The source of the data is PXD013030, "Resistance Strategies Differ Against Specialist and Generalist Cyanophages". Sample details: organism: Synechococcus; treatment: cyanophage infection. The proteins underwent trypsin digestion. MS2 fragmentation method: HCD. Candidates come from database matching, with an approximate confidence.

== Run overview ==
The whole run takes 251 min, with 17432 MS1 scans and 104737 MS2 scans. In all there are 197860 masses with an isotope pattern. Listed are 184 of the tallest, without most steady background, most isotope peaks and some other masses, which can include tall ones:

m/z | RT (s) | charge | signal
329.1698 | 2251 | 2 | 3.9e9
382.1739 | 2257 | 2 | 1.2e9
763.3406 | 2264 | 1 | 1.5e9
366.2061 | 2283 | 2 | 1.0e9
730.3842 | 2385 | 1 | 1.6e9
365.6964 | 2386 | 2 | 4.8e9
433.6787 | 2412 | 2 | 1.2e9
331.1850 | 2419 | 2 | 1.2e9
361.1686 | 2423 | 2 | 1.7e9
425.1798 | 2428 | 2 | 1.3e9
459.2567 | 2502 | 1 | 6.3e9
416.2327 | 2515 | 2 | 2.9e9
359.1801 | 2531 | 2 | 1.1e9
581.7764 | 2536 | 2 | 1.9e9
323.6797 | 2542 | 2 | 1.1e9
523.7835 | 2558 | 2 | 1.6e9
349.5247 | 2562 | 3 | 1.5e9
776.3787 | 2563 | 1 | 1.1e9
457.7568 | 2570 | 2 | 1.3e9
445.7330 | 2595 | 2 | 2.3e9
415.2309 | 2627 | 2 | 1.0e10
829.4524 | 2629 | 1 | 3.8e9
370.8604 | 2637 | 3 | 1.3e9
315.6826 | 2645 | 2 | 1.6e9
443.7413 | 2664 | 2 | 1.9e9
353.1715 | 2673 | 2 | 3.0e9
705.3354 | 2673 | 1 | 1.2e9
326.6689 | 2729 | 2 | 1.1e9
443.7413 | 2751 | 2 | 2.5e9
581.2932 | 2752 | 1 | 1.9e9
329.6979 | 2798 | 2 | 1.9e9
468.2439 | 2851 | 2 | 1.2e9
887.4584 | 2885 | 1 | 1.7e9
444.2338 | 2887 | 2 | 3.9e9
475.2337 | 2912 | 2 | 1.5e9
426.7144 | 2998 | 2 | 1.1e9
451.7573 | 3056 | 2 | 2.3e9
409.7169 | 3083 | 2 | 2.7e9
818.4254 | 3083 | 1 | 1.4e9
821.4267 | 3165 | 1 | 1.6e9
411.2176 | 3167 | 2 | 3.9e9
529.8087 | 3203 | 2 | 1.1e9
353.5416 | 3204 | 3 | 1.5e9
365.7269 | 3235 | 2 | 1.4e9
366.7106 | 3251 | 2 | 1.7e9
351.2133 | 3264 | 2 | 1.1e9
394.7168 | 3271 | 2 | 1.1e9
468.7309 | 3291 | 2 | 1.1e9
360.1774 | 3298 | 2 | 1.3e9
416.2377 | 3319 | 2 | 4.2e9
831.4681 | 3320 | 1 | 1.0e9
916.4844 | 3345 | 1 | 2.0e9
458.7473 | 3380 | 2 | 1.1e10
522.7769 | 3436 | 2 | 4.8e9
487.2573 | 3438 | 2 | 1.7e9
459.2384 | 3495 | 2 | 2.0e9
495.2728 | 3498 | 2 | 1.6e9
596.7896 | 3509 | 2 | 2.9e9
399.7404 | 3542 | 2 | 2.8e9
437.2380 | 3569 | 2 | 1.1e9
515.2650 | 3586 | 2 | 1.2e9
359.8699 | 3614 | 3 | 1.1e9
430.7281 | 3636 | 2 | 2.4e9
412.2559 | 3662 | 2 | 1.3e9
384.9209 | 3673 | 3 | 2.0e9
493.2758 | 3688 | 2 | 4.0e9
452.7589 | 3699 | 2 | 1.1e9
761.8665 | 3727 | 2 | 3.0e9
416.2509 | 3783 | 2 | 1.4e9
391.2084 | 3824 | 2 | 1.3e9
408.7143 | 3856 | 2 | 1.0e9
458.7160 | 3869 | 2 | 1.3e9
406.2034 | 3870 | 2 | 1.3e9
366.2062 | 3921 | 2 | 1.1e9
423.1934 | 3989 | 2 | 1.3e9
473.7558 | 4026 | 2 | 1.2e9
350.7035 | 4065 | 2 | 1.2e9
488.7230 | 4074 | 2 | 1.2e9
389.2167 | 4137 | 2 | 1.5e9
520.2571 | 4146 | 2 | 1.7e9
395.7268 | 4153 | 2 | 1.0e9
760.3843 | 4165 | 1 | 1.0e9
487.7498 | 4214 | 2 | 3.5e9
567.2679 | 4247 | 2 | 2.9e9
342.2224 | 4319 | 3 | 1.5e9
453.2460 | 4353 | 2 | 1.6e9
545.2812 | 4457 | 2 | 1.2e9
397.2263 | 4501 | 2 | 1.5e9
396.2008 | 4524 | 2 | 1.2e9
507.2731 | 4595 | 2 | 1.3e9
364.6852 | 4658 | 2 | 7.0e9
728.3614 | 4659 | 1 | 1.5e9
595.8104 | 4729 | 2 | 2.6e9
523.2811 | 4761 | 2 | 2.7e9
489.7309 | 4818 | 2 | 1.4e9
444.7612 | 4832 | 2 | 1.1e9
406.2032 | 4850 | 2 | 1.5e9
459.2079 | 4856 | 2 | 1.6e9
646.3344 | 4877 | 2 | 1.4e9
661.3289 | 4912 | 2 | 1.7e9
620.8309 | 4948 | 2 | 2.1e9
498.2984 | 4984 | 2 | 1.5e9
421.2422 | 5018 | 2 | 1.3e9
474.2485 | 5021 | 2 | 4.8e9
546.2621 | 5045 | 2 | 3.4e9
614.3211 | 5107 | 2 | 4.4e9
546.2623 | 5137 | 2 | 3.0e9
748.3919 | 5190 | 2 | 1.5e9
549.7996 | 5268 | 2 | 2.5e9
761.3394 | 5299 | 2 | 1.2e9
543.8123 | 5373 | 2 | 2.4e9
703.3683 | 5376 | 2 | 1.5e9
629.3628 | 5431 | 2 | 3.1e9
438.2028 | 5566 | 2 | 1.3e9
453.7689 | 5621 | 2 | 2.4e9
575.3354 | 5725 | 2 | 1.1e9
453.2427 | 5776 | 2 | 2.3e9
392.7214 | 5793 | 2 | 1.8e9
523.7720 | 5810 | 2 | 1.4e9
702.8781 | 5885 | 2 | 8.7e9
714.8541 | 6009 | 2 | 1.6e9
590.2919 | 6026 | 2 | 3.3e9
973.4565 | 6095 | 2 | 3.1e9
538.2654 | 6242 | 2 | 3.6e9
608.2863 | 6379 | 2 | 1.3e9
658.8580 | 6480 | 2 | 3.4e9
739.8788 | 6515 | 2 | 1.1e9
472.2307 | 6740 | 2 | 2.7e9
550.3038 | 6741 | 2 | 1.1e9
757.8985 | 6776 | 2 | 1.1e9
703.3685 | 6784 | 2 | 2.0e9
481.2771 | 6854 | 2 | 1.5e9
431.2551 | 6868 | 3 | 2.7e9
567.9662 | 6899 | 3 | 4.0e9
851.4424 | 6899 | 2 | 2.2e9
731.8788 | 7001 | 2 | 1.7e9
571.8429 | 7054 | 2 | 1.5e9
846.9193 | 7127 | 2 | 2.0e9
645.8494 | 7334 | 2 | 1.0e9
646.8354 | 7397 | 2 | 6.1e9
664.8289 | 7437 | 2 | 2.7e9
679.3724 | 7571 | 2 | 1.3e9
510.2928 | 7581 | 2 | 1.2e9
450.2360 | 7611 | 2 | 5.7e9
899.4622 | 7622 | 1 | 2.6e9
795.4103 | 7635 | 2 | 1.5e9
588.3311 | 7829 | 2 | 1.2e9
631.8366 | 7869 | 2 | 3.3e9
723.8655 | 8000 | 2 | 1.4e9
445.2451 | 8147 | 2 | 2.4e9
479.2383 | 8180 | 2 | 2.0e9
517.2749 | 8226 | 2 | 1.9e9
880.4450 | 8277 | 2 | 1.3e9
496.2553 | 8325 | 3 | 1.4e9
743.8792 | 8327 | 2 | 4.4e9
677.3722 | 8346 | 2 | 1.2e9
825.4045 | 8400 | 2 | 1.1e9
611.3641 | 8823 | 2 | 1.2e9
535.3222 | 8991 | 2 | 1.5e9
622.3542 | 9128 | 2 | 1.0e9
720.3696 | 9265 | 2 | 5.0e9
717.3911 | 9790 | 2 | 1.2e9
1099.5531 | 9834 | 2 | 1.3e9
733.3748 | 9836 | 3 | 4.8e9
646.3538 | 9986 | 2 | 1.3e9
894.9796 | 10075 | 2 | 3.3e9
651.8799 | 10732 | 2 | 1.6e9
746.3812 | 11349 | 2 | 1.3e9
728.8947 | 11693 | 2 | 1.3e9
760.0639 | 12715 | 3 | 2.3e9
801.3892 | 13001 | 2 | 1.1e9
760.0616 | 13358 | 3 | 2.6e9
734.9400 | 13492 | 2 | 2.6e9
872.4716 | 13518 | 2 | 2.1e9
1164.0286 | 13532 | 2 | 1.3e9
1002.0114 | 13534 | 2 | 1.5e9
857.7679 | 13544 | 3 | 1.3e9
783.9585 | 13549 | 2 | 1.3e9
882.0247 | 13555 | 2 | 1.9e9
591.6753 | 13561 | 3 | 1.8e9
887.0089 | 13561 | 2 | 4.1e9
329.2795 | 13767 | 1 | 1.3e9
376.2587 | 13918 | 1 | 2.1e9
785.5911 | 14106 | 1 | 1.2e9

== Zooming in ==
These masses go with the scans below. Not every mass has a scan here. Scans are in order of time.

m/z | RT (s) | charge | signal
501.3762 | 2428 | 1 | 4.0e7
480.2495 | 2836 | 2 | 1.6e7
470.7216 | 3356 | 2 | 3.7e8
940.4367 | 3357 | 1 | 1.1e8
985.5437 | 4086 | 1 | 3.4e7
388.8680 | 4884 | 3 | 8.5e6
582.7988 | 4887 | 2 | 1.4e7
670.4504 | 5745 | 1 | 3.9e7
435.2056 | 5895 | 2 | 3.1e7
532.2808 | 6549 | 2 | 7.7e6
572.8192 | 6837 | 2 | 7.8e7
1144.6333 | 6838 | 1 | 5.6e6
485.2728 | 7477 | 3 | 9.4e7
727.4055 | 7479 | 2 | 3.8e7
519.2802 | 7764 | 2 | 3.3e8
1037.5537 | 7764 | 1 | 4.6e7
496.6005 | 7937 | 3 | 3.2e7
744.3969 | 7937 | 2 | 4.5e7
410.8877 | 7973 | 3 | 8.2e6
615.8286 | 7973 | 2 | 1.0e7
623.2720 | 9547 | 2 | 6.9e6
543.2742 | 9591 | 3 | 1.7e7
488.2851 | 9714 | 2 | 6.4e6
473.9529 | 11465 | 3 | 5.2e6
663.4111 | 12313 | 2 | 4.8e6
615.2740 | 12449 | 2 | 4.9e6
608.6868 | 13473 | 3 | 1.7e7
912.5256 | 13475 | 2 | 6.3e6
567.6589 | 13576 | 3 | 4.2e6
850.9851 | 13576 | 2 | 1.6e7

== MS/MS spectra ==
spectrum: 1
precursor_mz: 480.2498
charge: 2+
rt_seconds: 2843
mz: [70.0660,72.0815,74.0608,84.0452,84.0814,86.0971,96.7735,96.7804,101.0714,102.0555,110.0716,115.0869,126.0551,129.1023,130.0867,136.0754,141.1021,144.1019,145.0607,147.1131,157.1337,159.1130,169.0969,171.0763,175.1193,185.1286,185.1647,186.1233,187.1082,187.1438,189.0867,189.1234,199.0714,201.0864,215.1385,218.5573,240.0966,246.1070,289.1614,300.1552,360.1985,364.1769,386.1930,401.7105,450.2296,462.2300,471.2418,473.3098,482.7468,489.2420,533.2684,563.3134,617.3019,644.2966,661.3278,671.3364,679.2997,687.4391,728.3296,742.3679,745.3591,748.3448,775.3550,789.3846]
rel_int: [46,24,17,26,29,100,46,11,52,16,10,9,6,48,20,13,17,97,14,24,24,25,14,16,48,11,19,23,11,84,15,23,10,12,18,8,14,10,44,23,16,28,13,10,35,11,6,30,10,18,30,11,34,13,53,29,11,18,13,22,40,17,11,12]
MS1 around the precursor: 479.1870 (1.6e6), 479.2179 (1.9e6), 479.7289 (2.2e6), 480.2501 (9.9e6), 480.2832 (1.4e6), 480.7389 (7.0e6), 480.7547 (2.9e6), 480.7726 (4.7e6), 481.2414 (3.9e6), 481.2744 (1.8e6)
Ranking:
- TLQQEANR (confidence 99%)
Peaks accounted for:
* 74.0608 = a(1)
* 84.0452 = immonium E-H2O
* 86.0971 = immonium L/I
* 101.0714 = immonium Q
* 102.0555 = immonium E
* 175.1193 = y(1)
* 187.1438 = a(2)
* 215.1385 = b(2)
* 289.1614 = y(2)
* 360.1985 = y(3)
* 364.1769 = y(6)-H2O^2+
* 489.2420 = y(4)
* 617.3019 = y(5)
* 671.3364 = b(6)
* 728.3296 = y(6)-NH3
* 745.3591 = y(6)

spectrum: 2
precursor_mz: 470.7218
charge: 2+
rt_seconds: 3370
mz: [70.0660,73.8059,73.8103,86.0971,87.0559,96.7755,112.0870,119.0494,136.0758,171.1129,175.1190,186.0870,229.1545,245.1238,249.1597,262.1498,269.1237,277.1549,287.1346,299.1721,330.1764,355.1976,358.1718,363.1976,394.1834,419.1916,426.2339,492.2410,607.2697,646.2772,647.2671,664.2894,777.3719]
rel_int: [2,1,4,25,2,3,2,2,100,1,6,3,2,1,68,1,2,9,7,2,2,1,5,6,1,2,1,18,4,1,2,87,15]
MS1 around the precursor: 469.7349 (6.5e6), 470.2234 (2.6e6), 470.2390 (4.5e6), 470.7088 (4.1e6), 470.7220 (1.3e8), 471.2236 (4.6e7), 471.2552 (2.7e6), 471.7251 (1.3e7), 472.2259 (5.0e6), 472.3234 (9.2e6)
Ranking:
- YLGDETSR (confidence 99%)
Peaks accounted for:
* 86.0971 = immonium L/I
* 112.0870 = immonium R-NH3
* 136.0758 = immonium Y
* 171.1129 = internal-LG
* 175.1190 = y(1)
* 245.1238 = y(2)-NH3
* 249.1597 = a(2)
* 262.1498 = y(2)
* 277.1549 = b(2)
* 363.1976 = y(3)
* 492.2410 = y(4)
* 607.2697 = y(5)
* 646.2772 = y(6)-H2O
* 647.2671 = y(6)-NH3
* 664.2894 = y(6)
* 777.3719 = y(7)

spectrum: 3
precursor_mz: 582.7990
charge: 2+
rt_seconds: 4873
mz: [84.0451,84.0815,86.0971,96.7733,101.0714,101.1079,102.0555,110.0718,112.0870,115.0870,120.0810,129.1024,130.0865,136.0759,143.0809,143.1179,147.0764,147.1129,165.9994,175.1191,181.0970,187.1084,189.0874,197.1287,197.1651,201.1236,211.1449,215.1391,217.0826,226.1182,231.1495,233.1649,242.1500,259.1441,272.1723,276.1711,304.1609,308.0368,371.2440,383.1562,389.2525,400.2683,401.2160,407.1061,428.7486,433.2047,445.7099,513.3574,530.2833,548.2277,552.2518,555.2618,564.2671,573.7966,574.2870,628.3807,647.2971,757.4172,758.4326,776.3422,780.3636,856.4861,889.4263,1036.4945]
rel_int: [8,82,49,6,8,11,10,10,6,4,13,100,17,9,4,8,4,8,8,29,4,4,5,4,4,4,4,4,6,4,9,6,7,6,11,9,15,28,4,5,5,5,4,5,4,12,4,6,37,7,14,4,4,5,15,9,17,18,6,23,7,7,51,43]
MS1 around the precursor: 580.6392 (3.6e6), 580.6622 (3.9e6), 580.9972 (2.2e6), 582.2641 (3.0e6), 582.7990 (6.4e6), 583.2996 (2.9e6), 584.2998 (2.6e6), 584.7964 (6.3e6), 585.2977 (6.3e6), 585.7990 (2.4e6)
Ranking:
- KFLEVDEER (confidence 99%)
Peaks accounted for:
* 84.0451 = immonium E-H2O
* 84.0815 = immonium K-NH3
* 86.0971 = immonium L/I
* 101.1079 = a(1)
* 102.0555 = immonium E
* 112.0870 = immonium R-NH3
* 120.0810 = immonium F
* 175.1191 = y(1)
* 259.1441 = b(2)-NH3
* 276.1711 = b(2)
* 304.1609 = y(2)
* 371.2440 = b(3)-H2O
* 389.2525 = b(3)
* 433.2047 = y(3)
* 548.2277 = y(4)
* 573.7966 = p-H2O^2+
* 574.2870 = p-NH3^2+
* 647.2971 = y(5)
* 776.3422 = y(6)
* 889.4263 = y(7)
* 1036.4945 = y(8)

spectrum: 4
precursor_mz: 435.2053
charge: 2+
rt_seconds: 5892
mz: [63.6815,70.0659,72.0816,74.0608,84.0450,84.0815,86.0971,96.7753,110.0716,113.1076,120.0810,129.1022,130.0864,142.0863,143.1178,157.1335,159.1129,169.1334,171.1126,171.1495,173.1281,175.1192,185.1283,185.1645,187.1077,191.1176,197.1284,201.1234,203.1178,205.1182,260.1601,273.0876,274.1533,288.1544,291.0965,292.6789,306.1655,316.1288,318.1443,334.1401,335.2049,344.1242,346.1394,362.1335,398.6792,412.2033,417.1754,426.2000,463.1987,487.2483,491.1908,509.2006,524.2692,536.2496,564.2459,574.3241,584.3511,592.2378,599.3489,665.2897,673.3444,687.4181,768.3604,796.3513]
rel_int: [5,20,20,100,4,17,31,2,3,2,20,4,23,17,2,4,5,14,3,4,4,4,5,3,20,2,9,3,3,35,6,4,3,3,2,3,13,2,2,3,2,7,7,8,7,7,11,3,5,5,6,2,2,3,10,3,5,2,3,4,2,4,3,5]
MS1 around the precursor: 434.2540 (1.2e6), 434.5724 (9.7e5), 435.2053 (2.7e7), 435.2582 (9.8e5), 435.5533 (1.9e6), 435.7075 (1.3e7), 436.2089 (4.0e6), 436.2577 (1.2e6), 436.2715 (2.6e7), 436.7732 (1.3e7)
Ranking:
- VMDAFMR (confidence 60%)
- something else (confidence 40%)
Peaks accounted for:
* 72.0816 = immonium V
* 120.0810 = immonium F
* 175.1192 = y(1)
* 203.1178 = a(2)
* 306.1655 = y(2)
* 318.1443 = a(3)
* 346.1394 = b(3)
* 417.1754 = b(4)
* 426.2000 = p-H2O^2+
* 524.2692 = y(4)
* 536.2496 = a(5)
* 564.2459 = b(5)

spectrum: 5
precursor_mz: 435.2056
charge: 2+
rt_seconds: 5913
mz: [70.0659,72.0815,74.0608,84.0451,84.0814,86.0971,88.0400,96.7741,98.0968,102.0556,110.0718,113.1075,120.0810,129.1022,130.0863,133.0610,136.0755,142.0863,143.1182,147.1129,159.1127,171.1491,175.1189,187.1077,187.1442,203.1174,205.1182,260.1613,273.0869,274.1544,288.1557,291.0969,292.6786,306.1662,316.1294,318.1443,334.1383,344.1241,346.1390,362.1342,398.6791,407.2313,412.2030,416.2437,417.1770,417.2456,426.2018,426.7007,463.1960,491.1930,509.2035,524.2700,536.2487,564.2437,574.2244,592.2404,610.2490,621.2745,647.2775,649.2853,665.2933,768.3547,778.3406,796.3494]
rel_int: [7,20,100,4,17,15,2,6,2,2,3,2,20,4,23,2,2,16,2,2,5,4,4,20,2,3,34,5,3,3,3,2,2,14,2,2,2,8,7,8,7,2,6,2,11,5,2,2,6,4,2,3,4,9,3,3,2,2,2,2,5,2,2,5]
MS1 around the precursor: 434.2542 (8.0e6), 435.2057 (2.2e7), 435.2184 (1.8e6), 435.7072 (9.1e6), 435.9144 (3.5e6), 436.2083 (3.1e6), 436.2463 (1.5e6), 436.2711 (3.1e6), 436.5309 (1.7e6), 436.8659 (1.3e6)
Ranking:
- VMDAFMR (confidence 60%)
- something else (confidence 40%)
Peaks accounted for:
* 72.0815 = immonium V
* 88.0400 = immonium D
* 120.0810 = immonium F
* 175.1189 = y(1)
* 203.1174 = a(2)
* 306.1662 = y(2)
* 318.1443 = a(3)
* 334.1383 = internal-DAF
* 346.1390 = b(3)
* 417.1770 = b(4)
* 426.2018 = p-H2O^2+
* 426.7007 = p-NH3^2+
* 524.2700 = y(4)
* 536.2487 = a(5)
* 564.2437 = b(5)
* 621.2745 = y(5)-H2O

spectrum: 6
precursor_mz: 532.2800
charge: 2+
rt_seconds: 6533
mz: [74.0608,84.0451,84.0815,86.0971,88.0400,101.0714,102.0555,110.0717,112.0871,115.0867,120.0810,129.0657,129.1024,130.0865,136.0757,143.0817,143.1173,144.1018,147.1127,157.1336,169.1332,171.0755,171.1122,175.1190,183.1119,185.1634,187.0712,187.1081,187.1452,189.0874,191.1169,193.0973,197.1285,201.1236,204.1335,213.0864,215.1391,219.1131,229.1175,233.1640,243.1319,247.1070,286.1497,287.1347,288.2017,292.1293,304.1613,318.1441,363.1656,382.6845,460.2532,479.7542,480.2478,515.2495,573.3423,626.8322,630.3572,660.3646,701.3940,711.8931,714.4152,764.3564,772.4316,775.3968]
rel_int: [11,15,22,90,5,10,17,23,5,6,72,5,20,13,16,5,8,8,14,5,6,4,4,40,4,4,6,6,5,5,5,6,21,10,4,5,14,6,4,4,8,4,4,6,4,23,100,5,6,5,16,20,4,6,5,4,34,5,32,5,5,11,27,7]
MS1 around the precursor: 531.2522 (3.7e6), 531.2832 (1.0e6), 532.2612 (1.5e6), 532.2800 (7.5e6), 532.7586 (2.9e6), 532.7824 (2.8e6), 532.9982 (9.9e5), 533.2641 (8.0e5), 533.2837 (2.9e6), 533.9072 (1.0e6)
Ranking:
- SGFAAGLGVER (confidence 99%)
Peaks accounted for:
* 84.0451 = immonium E-H2O
* 86.0971 = immonium L/I
* 101.0714 = internal-AG-CO
* 102.0555 = immonium E
* 112.0871 = immonium R-NH3
* 115.0867 = internal-AA-CO
* 120.0810 = immonium F
* 129.0657 = internal-AG
* 143.0817 = internal-AA
* 143.1173 = internal-GL-CO
* 171.1122 = internal-GL
* 175.1190 = y(1)
* 191.1169 = internal-FA-CO
* 201.1236 = internal-VE-CO
* 219.1131 = internal-FA
* 229.1175 = internal-VE
* 286.1497 = y(2)-H2O
* 287.1347 = y(2)-NH3
* 292.1293 = b(3)
* 304.1613 = y(2)
* 363.1656 = b(4)
* 460.2532 = y(4)
* 479.7542 = y(10)-H2O^2+
* 480.2478 = y(10)-NH3^2+
* 630.3572 = y(6)
* 701.3940 = y(7)
* 772.4316 = y(8)

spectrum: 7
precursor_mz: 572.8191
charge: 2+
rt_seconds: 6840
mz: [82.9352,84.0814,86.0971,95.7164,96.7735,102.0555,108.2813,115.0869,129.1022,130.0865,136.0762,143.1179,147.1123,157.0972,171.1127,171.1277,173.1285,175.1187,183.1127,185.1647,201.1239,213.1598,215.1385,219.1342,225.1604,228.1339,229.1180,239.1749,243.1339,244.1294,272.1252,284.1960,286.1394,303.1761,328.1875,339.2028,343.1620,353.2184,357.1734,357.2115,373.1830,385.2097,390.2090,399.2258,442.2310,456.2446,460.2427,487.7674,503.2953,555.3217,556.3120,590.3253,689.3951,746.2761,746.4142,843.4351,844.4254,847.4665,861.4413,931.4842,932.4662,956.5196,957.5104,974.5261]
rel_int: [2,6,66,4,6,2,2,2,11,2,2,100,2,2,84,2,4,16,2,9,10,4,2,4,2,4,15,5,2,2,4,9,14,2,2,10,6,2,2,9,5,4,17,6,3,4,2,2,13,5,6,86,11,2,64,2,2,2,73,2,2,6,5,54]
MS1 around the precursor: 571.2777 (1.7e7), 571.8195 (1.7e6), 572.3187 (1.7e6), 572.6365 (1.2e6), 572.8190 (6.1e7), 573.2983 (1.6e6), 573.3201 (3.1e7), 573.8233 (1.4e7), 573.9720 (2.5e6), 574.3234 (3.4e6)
Ranking:
- AVLDGVSLSQR (confidence 99%)
Peaks accounted for:
* 86.0971 = immonium L/I
* 129.1022 = internal-GV-CO
* 143.1179 = a(2)
* 157.0972 = internal-GV
* 171.1127 = b(2)
* 173.1285 = internal-SL-CO
* 175.1187 = y(1)
* 183.1127 = internal-SL-H2O
* 185.1647 = internal-VL-CO
* 201.1239 = internal-SL
* 213.1598 = internal-VL
* 229.1180 = internal-LD
* 244.1294 = internal-GVS
* 272.1252 = internal-DGV
* 284.1960 = b(3)
* 286.1394 = internal-LDG
* 303.1761 = y(2)
* 328.1875 = internal-VLD
* 357.2115 = internal-GVSL
* 373.1830 = y(3)-NH3
* 385.2097 = internal-VLDG
* 390.2090 = y(3)
* 399.2258 = b(4)
* 456.2446 = b(5)
* 487.7674 = y(9)^2+
* 503.2953 = y(4)
* 590.3253 = y(5)
* 689.3951 = y(6)
* 746.4142 = y(7)
* 843.4351 = y(8)-H2O
* 861.4413 = y(8)
* 956.5196 = y(9)-H2O
* 957.5104 = y(9)-H2O iso1
* 974.5261 = y(9)

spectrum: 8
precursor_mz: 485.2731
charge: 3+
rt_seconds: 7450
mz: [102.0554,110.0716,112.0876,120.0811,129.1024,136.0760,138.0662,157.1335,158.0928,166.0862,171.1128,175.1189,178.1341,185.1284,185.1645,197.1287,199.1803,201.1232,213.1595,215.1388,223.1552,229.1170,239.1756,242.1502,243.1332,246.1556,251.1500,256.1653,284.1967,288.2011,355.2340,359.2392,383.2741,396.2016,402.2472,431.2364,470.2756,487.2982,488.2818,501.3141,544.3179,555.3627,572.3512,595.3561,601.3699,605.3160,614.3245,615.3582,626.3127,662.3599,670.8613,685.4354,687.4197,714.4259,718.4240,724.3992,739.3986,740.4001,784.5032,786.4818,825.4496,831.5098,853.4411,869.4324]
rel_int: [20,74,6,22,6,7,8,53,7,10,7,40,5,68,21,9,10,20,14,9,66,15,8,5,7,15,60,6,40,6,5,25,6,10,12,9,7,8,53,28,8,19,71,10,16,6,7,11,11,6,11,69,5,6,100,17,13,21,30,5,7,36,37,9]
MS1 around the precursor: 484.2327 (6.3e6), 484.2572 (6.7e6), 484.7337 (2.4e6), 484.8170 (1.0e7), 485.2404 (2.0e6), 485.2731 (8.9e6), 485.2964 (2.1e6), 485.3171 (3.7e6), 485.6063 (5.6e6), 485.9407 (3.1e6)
Ranking:
- LLRPDEEIELAR (confidence 99%)
Peaks accounted for:
* 102.0554 = immonium E
* 112.0876 = immonium R-NH3
* 158.0928 = y(1)-NH3
* 175.1189 = y(1)
* 199.1803 = a(2)
* 246.1556 = y(2)
* 359.2392 = y(3)
* 383.2741 = b(3)
* 470.2756 = y(4)-H2O
* 488.2818 = y(4)
* 595.3561 = b(5)
* 601.3699 = y(5)
* 605.3160 = y(10)-H2O^2+
* 614.3245 = y(10)^2+
* 670.8613 = y(11)^2+
* 724.3992 = b(6)
* 825.4496 = a(7)
* 853.4411 = b(7)

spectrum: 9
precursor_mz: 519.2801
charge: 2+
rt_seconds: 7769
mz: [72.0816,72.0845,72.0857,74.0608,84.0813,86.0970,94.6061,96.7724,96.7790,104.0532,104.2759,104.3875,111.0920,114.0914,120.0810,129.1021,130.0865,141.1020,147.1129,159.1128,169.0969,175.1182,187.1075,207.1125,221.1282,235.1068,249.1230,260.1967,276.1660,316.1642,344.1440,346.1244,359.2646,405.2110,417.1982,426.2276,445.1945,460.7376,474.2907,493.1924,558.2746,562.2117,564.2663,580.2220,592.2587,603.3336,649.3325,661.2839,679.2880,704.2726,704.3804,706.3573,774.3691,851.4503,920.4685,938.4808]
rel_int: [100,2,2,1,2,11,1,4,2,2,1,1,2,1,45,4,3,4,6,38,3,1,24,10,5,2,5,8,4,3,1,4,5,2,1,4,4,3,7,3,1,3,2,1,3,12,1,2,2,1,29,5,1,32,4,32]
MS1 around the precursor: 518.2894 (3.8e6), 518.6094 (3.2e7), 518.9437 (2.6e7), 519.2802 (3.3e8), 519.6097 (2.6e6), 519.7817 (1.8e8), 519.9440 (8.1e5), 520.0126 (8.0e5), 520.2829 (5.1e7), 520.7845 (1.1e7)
Ranking:
- VSFTEDVLK (confidence 99%)
Peaks accounted for:
* 72.0816 = immonium V
* 74.0608 = immonium T
* 84.0813 = immonium K-NH3
* 86.0970 = immonium L/I
* 120.0810 = immonium F
* 129.1021 = y(1)-H2O
* 130.0865 = y(1)-NH3
* 147.1129 = y(1)
* 159.1128 = a(2)
* 169.0969 = b(2)-H2O
* 187.1075 = b(2)
* 207.1125 = internal-SF-CO
* 221.1282 = internal-FT-CO
* 235.1068 = internal-SF
* 249.1230 = internal-FT
* 260.1967 = y(2)
* 316.1642 = b(3)-H2O
* 344.1440 = internal-EDV
* 346.1244 = internal-TED
* 359.2646 = y(3)
* 426.2276 = y(7)^2+
* 445.1945 = internal-TEDV
* 460.7376 = y(8)-H2O^2+
* 474.2907 = y(4)
* 493.1924 = internal-FTED
* 564.2663 = b(5)
* 603.3336 = y(5)
* 661.2839 = b(6)-H2O
* 679.2880 = b(6)
* 704.3804 = y(6)
* 851.4503 = y(7)
* 920.4685 = y(8)-H2O
* 938.4808 = y(8)

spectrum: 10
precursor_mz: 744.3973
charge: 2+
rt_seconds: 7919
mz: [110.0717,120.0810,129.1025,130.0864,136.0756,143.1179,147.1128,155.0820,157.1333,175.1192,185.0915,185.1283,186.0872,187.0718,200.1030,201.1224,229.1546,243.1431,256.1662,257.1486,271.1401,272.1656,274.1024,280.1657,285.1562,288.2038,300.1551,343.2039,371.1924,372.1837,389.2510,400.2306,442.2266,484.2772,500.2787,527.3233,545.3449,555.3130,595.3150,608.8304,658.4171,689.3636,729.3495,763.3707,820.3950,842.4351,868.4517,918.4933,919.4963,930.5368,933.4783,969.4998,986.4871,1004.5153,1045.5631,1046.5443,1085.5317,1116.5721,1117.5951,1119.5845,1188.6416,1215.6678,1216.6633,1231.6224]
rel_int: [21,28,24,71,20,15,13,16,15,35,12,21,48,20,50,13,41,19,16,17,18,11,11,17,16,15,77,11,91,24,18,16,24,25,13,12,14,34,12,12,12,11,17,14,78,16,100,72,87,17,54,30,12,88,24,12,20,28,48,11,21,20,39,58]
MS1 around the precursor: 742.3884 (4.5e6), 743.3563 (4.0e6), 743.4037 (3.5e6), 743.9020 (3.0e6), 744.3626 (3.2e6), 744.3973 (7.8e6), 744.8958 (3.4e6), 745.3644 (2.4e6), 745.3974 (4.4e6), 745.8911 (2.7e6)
Ranking:
- DALAIAIGTSHGAYK (confidence 99%)
Peaks accounted for:
* 110.0717 = immonium H
* 129.1025 = y(1)-H2O
* 130.0864 = y(1)-NH3
* 136.0756 = immonium Y
* 147.1128 = y(1)
* 187.0718 = b(2)
* 256.1662 = internal-ALA
* 272.1656 = internal-IGT
* 300.1551 = b(3)
* 371.1924 = b(4)
* 484.2772 = b(5)
* 527.3233 = a(6)
* 555.3130 = b(6)
* 763.3707 = y(7)
* 820.3950 = y(8)
* 933.4783 = y(9)
* 1004.5153 = y(10)
* 1117.5951 = y(11)
* 1188.6416 = y(12)

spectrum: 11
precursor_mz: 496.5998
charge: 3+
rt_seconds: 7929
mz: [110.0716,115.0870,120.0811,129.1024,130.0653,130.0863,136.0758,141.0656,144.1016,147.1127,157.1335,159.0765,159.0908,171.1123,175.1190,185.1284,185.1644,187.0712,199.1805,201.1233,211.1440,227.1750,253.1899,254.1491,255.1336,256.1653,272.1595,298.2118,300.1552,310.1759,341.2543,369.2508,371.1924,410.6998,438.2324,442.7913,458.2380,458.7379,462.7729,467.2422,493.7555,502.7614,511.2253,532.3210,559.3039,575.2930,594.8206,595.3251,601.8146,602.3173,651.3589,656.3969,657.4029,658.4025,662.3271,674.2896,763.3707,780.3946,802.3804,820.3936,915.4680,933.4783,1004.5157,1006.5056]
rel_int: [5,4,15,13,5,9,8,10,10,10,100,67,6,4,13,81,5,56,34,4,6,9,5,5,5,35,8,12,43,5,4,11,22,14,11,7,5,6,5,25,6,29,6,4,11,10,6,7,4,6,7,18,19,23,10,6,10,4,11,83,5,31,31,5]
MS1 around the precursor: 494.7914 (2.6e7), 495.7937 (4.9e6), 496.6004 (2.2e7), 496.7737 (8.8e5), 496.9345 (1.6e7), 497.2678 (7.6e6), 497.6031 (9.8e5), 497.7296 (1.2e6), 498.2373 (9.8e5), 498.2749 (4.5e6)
The same neutral mass as scan 10, at another charge and at about the same time. Shared peaks include that scan's b(2), b(3), b(4), y(1), y(7), y(8), y(9) and y(10).
Ranking:
- DALAIAIGTSHGAYK (confidence 99%)
Peaks accounted for:
* 110.0716 = immonium H
* 129.1024 = y(1)-H2O
* 130.0863 = y(1)-NH3
* 136.0758 = immonium Y
* 147.1127 = y(1)
* 157.1335 = internal-AL-CO
* 159.0765 = a(2)
* 171.1123 = internal-IG
* 185.1284 = internal-AL
* 187.0712 = b(2)
* 256.1653 = internal-ALA
* 272.1595 = a(3)
* 298.2118 = internal-LAI
* 300.1552 = b(3)
* 310.1759 = y(2)
* 369.2508 = internal-ALAI
* 371.1924 = b(4)
* 410.6998 = y(8)^2+
* 438.2324 = y(4)
* 458.2380 = y(9)-H2O^2+
* 467.2422 = y(9)^2+
* 493.7555 = y(10)-H2O^2+
* 502.7614 = y(10)^2+
* 559.3039 = y(11)^2+
* 575.2930 = y(5)
* 594.8206 = y(12)^2+
* 595.3251 = y(12)^2+ iso1
* 651.3589 = y(13)^2+
* 662.3271 = y(6)
* 763.3707 = y(7)
* 802.3804 = y(8)-H2O
* 820.3936 = y(8)
* 915.4680 = y(9)-H2O
* 933.4783 = y(9)
* 1004.5157 = y(10)

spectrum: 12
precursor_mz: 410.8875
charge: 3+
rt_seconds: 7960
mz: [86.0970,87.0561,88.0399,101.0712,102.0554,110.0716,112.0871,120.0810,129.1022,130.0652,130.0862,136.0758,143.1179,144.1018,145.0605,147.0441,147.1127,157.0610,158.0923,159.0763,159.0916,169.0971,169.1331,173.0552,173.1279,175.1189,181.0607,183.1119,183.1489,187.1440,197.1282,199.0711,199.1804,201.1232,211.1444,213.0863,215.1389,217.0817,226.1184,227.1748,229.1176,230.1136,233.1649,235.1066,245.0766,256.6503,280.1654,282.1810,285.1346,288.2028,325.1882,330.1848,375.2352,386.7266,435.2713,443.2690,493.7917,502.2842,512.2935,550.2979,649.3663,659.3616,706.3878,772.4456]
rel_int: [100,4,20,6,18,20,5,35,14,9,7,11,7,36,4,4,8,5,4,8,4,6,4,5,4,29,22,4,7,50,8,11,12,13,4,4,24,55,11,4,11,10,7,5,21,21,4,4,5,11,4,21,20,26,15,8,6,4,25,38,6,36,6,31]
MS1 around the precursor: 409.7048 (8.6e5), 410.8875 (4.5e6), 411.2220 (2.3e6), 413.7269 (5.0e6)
Ranking:
- DETIIFHSLR (confidence 99%)
Peaks accounted for:
* 86.0970 = immonium L/I
* 88.0399 = a(1)
* 102.0554 = immonium E
* 110.0716 = immonium H
* 112.0871 = immonium R-NH3
* 120.0810 = immonium F
* 158.0923 = y(1)-NH3
* 173.1279 = internal-SL-CO
* 175.1189 = y(1)
* 183.1119 = internal-SL-H2O
* 187.1440 = internal-TI-CO
* 197.1282 = internal-TI-H2O
* 199.1804 = internal-II-CO
* 201.1232 = internal-SL
* 215.1389 = internal-TI
* 217.0817 = a(2)
* 227.1748 = internal-II
* 245.0766 = b(2)
* 256.6503 = y(4)^2+
* 285.1346 = internal-FH
* 288.2028 = y(2)
* 330.1848 = y(5)^2+
* 375.2352 = y(3)
* 386.7266 = y(6)^2+
* 443.2690 = y(7)^2+
* 493.7917 = y(8)^2+
* 512.2935 = y(4)
* 659.3616 = y(5)
* 772.4456 = y(6)

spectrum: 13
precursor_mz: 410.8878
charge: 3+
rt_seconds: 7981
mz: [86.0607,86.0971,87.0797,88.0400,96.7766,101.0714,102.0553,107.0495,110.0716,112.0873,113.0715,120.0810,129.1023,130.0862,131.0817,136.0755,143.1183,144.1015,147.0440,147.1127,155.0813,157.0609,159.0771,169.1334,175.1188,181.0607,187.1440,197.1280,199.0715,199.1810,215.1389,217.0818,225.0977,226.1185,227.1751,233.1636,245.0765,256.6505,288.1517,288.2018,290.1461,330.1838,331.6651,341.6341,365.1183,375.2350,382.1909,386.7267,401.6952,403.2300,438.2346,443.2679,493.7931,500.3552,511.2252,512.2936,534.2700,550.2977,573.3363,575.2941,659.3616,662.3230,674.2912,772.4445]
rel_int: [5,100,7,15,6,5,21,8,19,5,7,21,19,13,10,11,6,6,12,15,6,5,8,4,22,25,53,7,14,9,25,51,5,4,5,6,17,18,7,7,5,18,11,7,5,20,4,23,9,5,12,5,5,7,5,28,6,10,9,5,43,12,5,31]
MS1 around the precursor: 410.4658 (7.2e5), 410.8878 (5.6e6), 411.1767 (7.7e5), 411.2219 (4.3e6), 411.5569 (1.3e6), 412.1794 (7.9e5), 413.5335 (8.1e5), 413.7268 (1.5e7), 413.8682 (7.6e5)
The same precursor as scan 12 and at about the same time. Recurring here: that scan's y(4), y(4)^2+, y(5), y(5)^2+, y(6), y(6)^2+, y(7)^2+ and y(8)^2+.
Ranking:
- DETIIFHSLR (confidence 99%)
Peaks accounted for:
* 86.0971 = immonium L/I
* 88.0400 = a(1)
* 102.0553 = immonium E
* 110.0716 = immonium H
* 112.0873 = immonium R-NH3
* 120.0810 = immonium F
* 175.1188 = y(1)
* 187.1440 = internal-TI-CO
* 197.1280 = internal-TI-H2O
* 199.1810 = internal-II-CO
* 215.1389 = internal-TI
* 217.0818 = a(2)
* 225.0977 = internal-HS
* 227.1751 = internal-II
* 245.0765 = b(2)
* 256.6505 = y(4)^2+
* 288.2018 = y(2)
* 330.1838 = y(5)^2+
* 375.2350 = y(3)
* 386.7267 = y(6)^2+
* 443.2679 = y(7)^2+
* 493.7931 = y(8)^2+
* 512.2936 = y(4)
* 659.3616 = y(5)
* 772.4445 = y(6)

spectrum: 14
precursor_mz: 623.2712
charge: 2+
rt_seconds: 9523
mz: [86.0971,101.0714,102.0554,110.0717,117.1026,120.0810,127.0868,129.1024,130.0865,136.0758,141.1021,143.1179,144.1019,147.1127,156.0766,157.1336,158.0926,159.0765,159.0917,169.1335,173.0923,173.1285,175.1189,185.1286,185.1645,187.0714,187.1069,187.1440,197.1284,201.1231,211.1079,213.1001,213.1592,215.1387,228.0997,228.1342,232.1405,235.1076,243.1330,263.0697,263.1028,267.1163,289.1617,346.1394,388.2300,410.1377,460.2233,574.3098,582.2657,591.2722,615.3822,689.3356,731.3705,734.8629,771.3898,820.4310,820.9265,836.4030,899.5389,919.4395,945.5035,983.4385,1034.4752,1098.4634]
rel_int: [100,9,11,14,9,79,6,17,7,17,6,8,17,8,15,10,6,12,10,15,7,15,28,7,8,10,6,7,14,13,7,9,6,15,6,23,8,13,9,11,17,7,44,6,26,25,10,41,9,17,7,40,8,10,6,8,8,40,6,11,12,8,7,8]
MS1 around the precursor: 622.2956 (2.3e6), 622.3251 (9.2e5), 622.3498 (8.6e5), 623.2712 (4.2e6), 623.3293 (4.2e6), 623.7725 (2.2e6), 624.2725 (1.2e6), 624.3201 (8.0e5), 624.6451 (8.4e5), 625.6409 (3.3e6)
Ranking:
- FDM[Oxidation]FDWVGGR (confidence 99%)
Peaks accounted for:
* 120.0810 = immonium F
* 158.0926 = y(1)-NH3
* 159.0917 = immonium W
* 175.1189 = y(1)
* 232.1405 = y(2)
* 235.1076 = a(2)
* 263.1028 = b(2)
* 289.1617 = y(3)
* 346.1394 = b(3)-CH4SO
* 388.2300 = y(4)
* 410.1377 = b(3)
* 574.3098 = y(5)
* 591.2722 = p-CH4SO^2+
* 689.3356 = y(6)
* 836.4030 = y(7)
* 919.4395 = y(8)-CH4SO
* 983.4385 = y(8)
* 1034.4752 = y(9)-CH4SO
* 1098.4634 = y(9)

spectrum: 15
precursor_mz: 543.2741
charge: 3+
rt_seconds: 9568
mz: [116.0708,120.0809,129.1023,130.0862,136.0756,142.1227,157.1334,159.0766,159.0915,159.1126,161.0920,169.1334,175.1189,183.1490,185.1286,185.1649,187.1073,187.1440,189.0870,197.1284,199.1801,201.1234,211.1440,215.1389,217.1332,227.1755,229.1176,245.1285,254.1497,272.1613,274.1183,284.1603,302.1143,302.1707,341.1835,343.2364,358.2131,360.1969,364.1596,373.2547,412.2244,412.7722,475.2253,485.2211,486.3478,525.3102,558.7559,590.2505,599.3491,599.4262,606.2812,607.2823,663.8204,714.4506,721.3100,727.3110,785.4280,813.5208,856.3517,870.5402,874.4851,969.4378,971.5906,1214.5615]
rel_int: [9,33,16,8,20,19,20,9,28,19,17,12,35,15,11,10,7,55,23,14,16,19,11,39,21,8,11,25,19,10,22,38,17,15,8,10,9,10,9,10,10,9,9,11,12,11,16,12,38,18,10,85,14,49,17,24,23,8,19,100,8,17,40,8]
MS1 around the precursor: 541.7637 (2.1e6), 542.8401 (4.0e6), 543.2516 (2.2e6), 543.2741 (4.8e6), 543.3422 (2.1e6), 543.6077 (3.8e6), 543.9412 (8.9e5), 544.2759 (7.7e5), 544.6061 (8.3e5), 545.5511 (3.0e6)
Ranking:
- TSLIPFLEHDDANR (confidence 99%)
Peaks accounted for:
* 120.0809 = immonium F
* 161.0920 = a(2)
* 175.1189 = y(1)
* 189.0870 = b(2)
* 284.1603 = b(3)-H2O
* 302.1707 = b(3)
* 358.2131 = internal-IPF
* 360.1969 = y(3)
* 364.1596 = y(6)^2+
* 475.2253 = y(4)
* 485.2211 = y(8)^2+
* 558.7559 = y(9)^2+
* 590.2505 = y(5)
* 607.2823 = y(10)^2+
* 663.8204 = y(11)^2+
* 727.3110 = y(6)
* 856.3517 = y(7)
* 969.4378 = y(8)

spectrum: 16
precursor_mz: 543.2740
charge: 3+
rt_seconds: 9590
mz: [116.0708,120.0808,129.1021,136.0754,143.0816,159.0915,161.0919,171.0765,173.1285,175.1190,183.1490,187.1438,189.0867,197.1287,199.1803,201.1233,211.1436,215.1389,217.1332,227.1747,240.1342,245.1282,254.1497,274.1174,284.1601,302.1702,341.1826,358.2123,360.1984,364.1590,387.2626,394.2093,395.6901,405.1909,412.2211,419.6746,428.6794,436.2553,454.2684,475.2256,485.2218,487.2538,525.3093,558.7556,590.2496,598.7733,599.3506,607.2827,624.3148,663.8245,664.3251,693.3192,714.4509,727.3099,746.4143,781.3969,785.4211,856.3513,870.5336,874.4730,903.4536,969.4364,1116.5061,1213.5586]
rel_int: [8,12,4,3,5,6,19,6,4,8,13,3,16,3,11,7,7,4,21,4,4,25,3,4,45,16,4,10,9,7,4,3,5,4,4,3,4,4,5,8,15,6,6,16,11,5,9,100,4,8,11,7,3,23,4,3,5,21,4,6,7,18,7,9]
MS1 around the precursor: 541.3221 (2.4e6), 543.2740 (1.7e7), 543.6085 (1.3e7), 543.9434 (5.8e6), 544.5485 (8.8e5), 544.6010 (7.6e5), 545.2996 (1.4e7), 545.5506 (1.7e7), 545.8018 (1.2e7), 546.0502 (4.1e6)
Same precursor as scan 15 and at about the same time. The peaks in common include scan 15's y(6), y(6)^2+, y(7), y(8), y(8)^2+, y(9)^2+, y(10)^2+ and y(11)^2+.
Ranking:
- TSLIPFLEHDDANR (confidence 99%)
Peaks accounted for:
* 120.0808 = immonium F
* 161.0919 = a(2)
* 171.0765 = b(2)-H2O
* 173.1285 = internal-SL-CO
* 175.1190 = y(1)
* 183.1490 = internal-IP-CO
* 189.0867 = b(2)
* 199.1803 = internal-LI-CO
* 201.1233 = internal-SL
* 211.1436 = internal-IP
* 217.1332 = internal-PF-CO
* 227.1747 = internal-LI
* 245.1282 = internal-PF
* 284.1601 = b(3)-H2O
* 302.1702 = b(3)
* 358.2123 = internal-IPF
* 360.1984 = y(3)
* 364.1590 = y(6)^2+
* 419.6746 = y(7)-H2O^2+
* 428.6794 = y(7)^2+
* 475.2256 = y(4)
* 485.2218 = y(8)^2+
* 487.2538 = internal-PFLE
* 558.7556 = y(9)^2+
* 590.2496 = y(5)
* 598.7733 = y(10)-NH3^2+
* 607.2827 = y(10)^2+
* 624.3148 = internal-PFLEH
* 663.8245 = y(11)^2+
* 664.3251 = y(11)^2+ iso1
* 727.3099 = y(6)
* 856.3513 = y(7)
* 969.4364 = y(8)
* 1116.5061 = y(9)
* 1213.5586 = y(10)

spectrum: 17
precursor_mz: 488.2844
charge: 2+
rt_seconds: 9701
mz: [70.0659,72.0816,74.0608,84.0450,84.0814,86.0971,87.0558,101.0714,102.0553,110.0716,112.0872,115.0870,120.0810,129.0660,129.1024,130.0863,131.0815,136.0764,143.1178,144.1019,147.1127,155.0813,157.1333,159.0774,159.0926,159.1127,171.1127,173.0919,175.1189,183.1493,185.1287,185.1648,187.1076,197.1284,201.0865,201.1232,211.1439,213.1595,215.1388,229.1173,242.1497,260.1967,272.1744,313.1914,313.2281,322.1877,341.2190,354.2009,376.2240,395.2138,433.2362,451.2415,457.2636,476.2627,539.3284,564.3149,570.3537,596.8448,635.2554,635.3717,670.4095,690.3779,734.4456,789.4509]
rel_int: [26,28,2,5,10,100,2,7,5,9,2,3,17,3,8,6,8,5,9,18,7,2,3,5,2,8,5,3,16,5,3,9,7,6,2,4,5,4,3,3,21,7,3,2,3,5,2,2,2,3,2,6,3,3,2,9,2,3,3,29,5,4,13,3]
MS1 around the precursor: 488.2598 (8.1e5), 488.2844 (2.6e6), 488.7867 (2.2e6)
Ranking:
- GALVALFER (confidence 90%)
Peaks accounted for:
* 72.0816 = immonium V
* 84.0450 = immonium E-H2O
* 86.0971 = immonium L/I
* 101.0714 = a(2)
* 102.0553 = immonium E
* 112.0872 = immonium R-NH3
* 120.0810 = immonium F
* 129.0660 = b(2)
* 143.1178 = internal-VA-CO
* 157.1333 = internal-AL-CO
* 171.1127 = internal-VA
* 175.1189 = y(1)
* 185.1287 = internal-AL
* 185.1648 = internal-LV-CO
* 213.1595 = internal-LV
* 242.1497 = b(3)
* 313.2281 = a(4)
* 341.2190 = b(4)
* 564.3149 = y(4)

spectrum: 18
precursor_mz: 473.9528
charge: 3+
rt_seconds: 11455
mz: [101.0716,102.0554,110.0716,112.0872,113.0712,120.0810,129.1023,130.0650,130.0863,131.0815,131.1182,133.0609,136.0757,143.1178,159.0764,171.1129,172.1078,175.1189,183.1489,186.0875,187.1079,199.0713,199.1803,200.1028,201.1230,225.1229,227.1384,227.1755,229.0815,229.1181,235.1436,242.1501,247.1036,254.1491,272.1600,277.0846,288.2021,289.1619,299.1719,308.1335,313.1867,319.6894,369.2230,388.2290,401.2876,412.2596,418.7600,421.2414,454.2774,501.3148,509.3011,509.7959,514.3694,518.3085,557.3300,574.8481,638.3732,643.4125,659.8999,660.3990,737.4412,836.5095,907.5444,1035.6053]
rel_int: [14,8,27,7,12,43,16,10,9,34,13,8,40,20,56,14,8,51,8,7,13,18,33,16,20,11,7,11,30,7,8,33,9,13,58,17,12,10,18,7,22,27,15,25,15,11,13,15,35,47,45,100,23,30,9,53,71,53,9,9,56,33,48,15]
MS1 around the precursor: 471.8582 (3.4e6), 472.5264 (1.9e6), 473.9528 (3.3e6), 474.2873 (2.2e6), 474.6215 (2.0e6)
Ranking:
- TGLIQAVVHLVNR (confidence 99%)
Peaks accounted for:
* 101.0716 = immonium Q
* 110.0716 = immonium H
* 112.0872 = immonium R-NH3
* 131.0815 = a(2)
* 143.1178 = internal-GL-CO
* 159.0764 = b(2)
* 171.1129 = internal-GL
* 172.1078 = internal-QA-CO
* 175.1189 = y(1)
* 199.1803 = internal-LI-CO
* 200.1028 = internal-QA
* 227.1755 = internal-LI
* 242.1501 = internal-IQ
* 254.1491 = b(3)-H2O
* 272.1600 = b(3)
* 289.1619 = y(2)
* 299.1719 = internal-QAV
* 313.1867 = internal-IQA
* 319.6894 = y(5)^2+
* 369.2230 = y(6)^2+
* 388.2290 = y(3)
* 412.2596 = internal-GLIQ
* 418.7600 = y(7)^2+
* 454.2774 = y(8)^2+
* 501.3148 = y(4)
* 509.7959 = y(9)-NH3^2+
* 518.3085 = y(9)^2+
* 574.8481 = y(10)^2+
* 638.3732 = y(5)
* 659.8999 = y(12)^2+
* 660.3990 = y(12)^2+ iso1
* 737.4412 = y(6)
* 836.5095 = y(7)
* 907.5444 = y(8)
* 1035.6053 = y(9)

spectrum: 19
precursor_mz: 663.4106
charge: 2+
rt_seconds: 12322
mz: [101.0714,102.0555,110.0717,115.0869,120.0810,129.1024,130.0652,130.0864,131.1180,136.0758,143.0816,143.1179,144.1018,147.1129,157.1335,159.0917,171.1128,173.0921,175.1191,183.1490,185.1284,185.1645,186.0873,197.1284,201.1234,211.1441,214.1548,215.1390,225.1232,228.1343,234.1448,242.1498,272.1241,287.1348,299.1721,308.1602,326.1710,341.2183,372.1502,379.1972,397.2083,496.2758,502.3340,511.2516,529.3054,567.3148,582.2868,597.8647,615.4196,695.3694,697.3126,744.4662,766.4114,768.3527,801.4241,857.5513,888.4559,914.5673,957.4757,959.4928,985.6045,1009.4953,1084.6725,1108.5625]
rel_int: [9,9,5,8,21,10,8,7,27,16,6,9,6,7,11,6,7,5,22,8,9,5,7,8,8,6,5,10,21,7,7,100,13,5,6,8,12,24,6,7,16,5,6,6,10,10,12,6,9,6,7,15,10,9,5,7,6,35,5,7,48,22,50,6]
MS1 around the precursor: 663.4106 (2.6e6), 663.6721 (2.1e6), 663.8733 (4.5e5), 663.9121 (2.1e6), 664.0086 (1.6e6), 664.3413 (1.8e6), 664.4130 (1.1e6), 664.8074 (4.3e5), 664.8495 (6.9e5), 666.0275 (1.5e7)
Ranking:
- LQVAGLEITLIR (confidence 99%)
Peaks accounted for:
* 101.0714 = immonium Q
* 102.0555 = immonium E
* 143.1179 = internal-VA-CO
* 171.1128 = internal-VA
* 175.1191 = y(1)
* 197.1284 = internal-IT-H2O
* 214.1548 = a(2)
* 215.1390 = internal-IT
* 225.1232 = b(2)-NH3
* 228.1343 = internal-QV
* 242.1498 = b(2)
* 299.1721 = internal-QVA
* 341.2183 = b(3)
* 502.3340 = y(4)
* 597.8647 = y(11)-H2O^2+
* 615.4196 = y(5)
* 744.4662 = y(6)
* 857.5513 = y(7)
* 914.5673 = y(8)
* 985.6045 = y(9)
* 1084.6725 = y(10)

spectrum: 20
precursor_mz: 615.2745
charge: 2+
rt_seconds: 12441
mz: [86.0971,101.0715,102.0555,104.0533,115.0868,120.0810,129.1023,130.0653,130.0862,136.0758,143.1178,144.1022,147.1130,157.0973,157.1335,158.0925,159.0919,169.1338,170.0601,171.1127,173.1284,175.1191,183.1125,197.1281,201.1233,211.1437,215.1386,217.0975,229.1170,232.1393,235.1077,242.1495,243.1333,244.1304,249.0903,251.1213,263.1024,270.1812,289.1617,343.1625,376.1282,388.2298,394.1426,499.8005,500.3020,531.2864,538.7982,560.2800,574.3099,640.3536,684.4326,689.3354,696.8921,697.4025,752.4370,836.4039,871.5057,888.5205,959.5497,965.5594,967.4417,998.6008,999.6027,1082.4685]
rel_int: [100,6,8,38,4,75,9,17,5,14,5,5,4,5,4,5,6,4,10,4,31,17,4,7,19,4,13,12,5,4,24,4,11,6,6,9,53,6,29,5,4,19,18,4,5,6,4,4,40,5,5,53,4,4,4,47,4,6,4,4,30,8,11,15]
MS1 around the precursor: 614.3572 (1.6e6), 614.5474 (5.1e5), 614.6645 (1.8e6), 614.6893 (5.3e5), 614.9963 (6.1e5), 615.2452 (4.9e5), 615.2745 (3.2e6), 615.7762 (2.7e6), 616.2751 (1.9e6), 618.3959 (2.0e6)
Relative to scan 14, this peptide measures about 15.99 Da lighter. Recurring here: that scan's b(2), y(1), y(2), y(3), y(4), y(5), y(6) and y(7). Moved by the same mass: that scan's b(3) to 394.1426, y(8) to 967.4417, y(9) to 1082.4685.
Ranking:
- FDMFDWVGGR (confidence 99%)
Peaks accounted for:
* 104.0533 = immonium M
* 120.0810 = immonium F
* 129.1023 = internal-VG-CO
* 157.0973 = internal-VG
* 158.0925 = y(1)-NH3
* 159.0919 = immonium W
* 175.1191 = y(1)
* 232.1393 = y(2)
* 235.1077 = a(2)
* 263.1024 = b(2)
* 289.1617 = y(3)
* 376.1282 = b(3)-H2O
* 388.2298 = y(4)
* 394.1426 = b(3)
* 574.3099 = y(5)
* 689.3354 = y(6)
* 836.4039 = y(7)
* 967.4417 = y(8)
* 1082.4685 = y(9)

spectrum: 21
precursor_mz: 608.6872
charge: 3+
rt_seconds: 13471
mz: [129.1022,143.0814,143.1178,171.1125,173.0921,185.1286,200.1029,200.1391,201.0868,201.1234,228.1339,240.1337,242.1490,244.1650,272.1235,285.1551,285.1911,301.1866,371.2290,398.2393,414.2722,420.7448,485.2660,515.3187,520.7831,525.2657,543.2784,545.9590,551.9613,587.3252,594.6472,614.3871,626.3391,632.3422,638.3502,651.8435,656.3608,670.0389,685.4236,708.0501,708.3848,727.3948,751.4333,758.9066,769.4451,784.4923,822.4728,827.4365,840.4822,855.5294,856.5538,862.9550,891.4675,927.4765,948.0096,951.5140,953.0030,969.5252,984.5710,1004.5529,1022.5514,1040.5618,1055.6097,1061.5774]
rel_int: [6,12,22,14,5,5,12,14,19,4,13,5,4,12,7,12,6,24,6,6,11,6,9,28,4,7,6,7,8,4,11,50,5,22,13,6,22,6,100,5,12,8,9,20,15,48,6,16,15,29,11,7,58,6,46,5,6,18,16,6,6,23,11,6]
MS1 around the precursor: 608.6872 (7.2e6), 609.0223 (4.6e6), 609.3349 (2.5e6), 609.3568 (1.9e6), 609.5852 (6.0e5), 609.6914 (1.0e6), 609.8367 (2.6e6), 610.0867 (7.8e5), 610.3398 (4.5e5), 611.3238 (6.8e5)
Ranking:
- EKGIDILAEAVAVTLGPK (confidence 99%)
Peaks accounted for:
* 129.1022 = y(1)-H2O
* 143.1178 = internal-GI-CO
* 171.1125 = internal-GI
* 173.0921 = internal-AE-CO
* 185.1286 = internal-LA
* 201.0868 = internal-AE
* 201.1234 = internal-VT
* 240.1337 = b(2)-H2O
* 242.1490 = internal-AVA
* 244.1650 = y(2)
* 272.1235 = internal-AEA
* 301.1866 = y(3)
* 371.2290 = internal-VAVT
* 414.2722 = y(4)
* 420.7448 = b(8)^2+
* 485.2660 = b(9)^2+
* 515.3187 = y(5)
* 520.7831 = b(10)^2+
* 525.2657 = b(5)-H2O
* 543.2784 = b(5)
* 614.3871 = y(6)
* 638.3502 = b(6)-H2O
* 656.3608 = b(6)
* 685.4236 = y(7)
* 751.4333 = b(7)-H2O
* 769.4451 = b(7)
* 784.4923 = y(8)
* 822.4728 = b(8)-H2O
* 840.4822 = b(8)
* 855.5294 = y(9)
* 951.5140 = b(9)-H2O
* 969.5252 = b(9)
* 984.5710 = y(10)
* 1022.5514 = b(10)-H2O
* 1040.5618 = b(10)
* 1055.6097 = y(11)

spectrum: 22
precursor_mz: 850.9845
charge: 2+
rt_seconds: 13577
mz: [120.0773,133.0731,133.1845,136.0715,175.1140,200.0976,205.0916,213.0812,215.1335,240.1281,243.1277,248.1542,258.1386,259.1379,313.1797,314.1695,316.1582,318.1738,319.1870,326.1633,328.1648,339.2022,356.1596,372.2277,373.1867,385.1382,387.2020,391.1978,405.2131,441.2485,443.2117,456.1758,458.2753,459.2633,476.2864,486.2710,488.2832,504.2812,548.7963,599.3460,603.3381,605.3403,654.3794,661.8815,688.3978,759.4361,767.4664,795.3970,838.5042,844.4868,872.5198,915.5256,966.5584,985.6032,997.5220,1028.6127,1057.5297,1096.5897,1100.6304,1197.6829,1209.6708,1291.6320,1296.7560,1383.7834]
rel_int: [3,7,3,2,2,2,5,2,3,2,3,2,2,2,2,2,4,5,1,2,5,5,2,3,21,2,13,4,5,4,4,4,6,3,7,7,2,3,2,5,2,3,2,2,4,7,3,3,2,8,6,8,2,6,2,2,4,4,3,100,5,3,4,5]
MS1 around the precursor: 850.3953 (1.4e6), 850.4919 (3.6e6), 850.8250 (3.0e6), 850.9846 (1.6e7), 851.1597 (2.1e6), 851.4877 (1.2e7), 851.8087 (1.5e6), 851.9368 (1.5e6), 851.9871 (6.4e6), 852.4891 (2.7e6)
Ranking:
- FGLSVPDLLATVEALR (confidence 99%)
Peaks accounted for:
* 314.1695 = internal-EAL
* 387.2020 = b(4)-H2O
* 405.2131 = b(4)
* 476.2864 = a(5)
* 486.2710 = b(5)-H2O
* 488.2832 = y(4)
* 504.2812 = b(5)
* 599.3460 = y(11)^2+
* 688.3978 = y(6)
* 759.4361 = y(7)
* 872.5198 = y(8)
* 985.6032 = y(9)
* 1100.6304 = y(10)
* 1197.6829 = y(11)
* 1296.7560 = y(12)
* 1383.7834 = y(13)

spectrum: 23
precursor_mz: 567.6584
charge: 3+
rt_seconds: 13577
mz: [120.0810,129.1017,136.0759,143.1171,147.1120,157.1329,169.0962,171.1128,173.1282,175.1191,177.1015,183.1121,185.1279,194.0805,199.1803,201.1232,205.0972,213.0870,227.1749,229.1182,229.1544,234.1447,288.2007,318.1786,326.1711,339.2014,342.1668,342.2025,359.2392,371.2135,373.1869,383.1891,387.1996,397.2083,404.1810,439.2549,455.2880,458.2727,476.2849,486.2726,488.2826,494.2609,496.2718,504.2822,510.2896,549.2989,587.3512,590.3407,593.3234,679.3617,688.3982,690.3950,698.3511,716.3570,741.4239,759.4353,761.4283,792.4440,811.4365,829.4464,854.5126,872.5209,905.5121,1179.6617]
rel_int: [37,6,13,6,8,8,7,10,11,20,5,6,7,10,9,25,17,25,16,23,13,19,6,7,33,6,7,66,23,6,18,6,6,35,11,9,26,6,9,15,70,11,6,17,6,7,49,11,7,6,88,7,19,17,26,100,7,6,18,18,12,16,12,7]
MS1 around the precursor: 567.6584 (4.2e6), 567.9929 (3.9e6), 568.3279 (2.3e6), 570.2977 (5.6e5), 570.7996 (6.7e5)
The same neutral mass as scan 22, at another charge and at about the same time. Recurring here: that scan's b(5), y(4), y(6), y(7) and y(8).
Ranking:
- FGLSVPDLLATVEALR (confidence 99%)
Peaks accounted for:
* 120.0810 = immonium F
* 143.1171 = internal-GL-CO
* 157.1329 = internal-LA-CO
* 171.1128 = internal-GL
* 173.1282 = internal-LS-CO
* 175.1191 = y(1)
* 177.1015 = a(2)
* 183.1121 = internal-LS-H2O
* 185.1279 = internal-LA
* 199.1803 = internal-LL-CO
* 201.1232 = internal-LS
* 205.0972 = b(2)
* 213.0870 = internal-PD
* 227.1749 = internal-LL
* 229.1182 = internal-DL
* 288.2007 = y(2)
* 318.1786 = b(3)
* 326.1711 = internal-PDL
* 342.2025 = internal-DLL
* 359.2392 = y(3)
* 371.2135 = y(7)-H2O^2+
* 387.1996 = b(4)-H2O
* 439.2549 = internal-PDLL
* 476.2849 = a(5)
* 486.2726 = b(5)-H2O
* 488.2826 = y(4)
* 504.2822 = b(5)
* 510.2896 = internal-PDLLA
* 587.3512 = y(5)
* 590.3407 = y(11)-H2O^2+
* 688.3982 = y(6)
* 698.3511 = b(7)-H2O
* 716.3570 = b(7)
* 741.4239 = y(7)-H2O
* 759.4353 = y(7)
* 811.4365 = b(8)-H2O
* 829.4464 = b(8)
* 854.5126 = y(8)-H2O
* 872.5209 = y(8)

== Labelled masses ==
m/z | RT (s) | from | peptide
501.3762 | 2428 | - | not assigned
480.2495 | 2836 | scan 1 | TLQQEANR
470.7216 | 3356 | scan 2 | YLGDETSR
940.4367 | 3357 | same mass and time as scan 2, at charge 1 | YLGDETSR
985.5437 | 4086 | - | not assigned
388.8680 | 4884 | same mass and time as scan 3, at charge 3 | KFLEVDEER
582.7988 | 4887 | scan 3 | KFLEVDEER
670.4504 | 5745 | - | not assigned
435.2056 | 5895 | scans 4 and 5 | VMDAFMR (uncertain)
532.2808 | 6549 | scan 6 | SGFAAGLGVER
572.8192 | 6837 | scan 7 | AVLDGVSLSQR
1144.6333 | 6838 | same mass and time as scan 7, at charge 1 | AVLDGVSLSQR
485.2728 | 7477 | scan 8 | LLRPDEEIELAR
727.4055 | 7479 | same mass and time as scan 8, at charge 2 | LLRPDEEIELAR
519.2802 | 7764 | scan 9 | VSFTEDVLK
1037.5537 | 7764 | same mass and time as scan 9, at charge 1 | VSFTEDVLK
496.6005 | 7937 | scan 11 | DALAIAIGTSHGAYK
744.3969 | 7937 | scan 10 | DALAIAIGTSHGAYK
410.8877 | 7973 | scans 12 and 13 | DETIIFHSLR
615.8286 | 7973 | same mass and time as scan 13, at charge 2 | DETIIFHSLR
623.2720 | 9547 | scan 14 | FDM[Oxidation]FDWVGGR
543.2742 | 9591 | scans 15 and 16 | TSLIPFLEHDDANR
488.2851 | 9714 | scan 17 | GALVALFER
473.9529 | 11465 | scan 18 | TGLIQAVVHLVNR
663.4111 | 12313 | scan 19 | LQVAGLEITLIR
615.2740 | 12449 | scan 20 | FDMFDWVGGR
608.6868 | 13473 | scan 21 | EKGIDILAEAVAVTLGPK
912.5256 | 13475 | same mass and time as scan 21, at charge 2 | EKGIDILAEAVAVTLGPK
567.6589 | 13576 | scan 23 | FGLSVPDLLATVEALR
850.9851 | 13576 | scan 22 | FGLSVPDLLATVEALR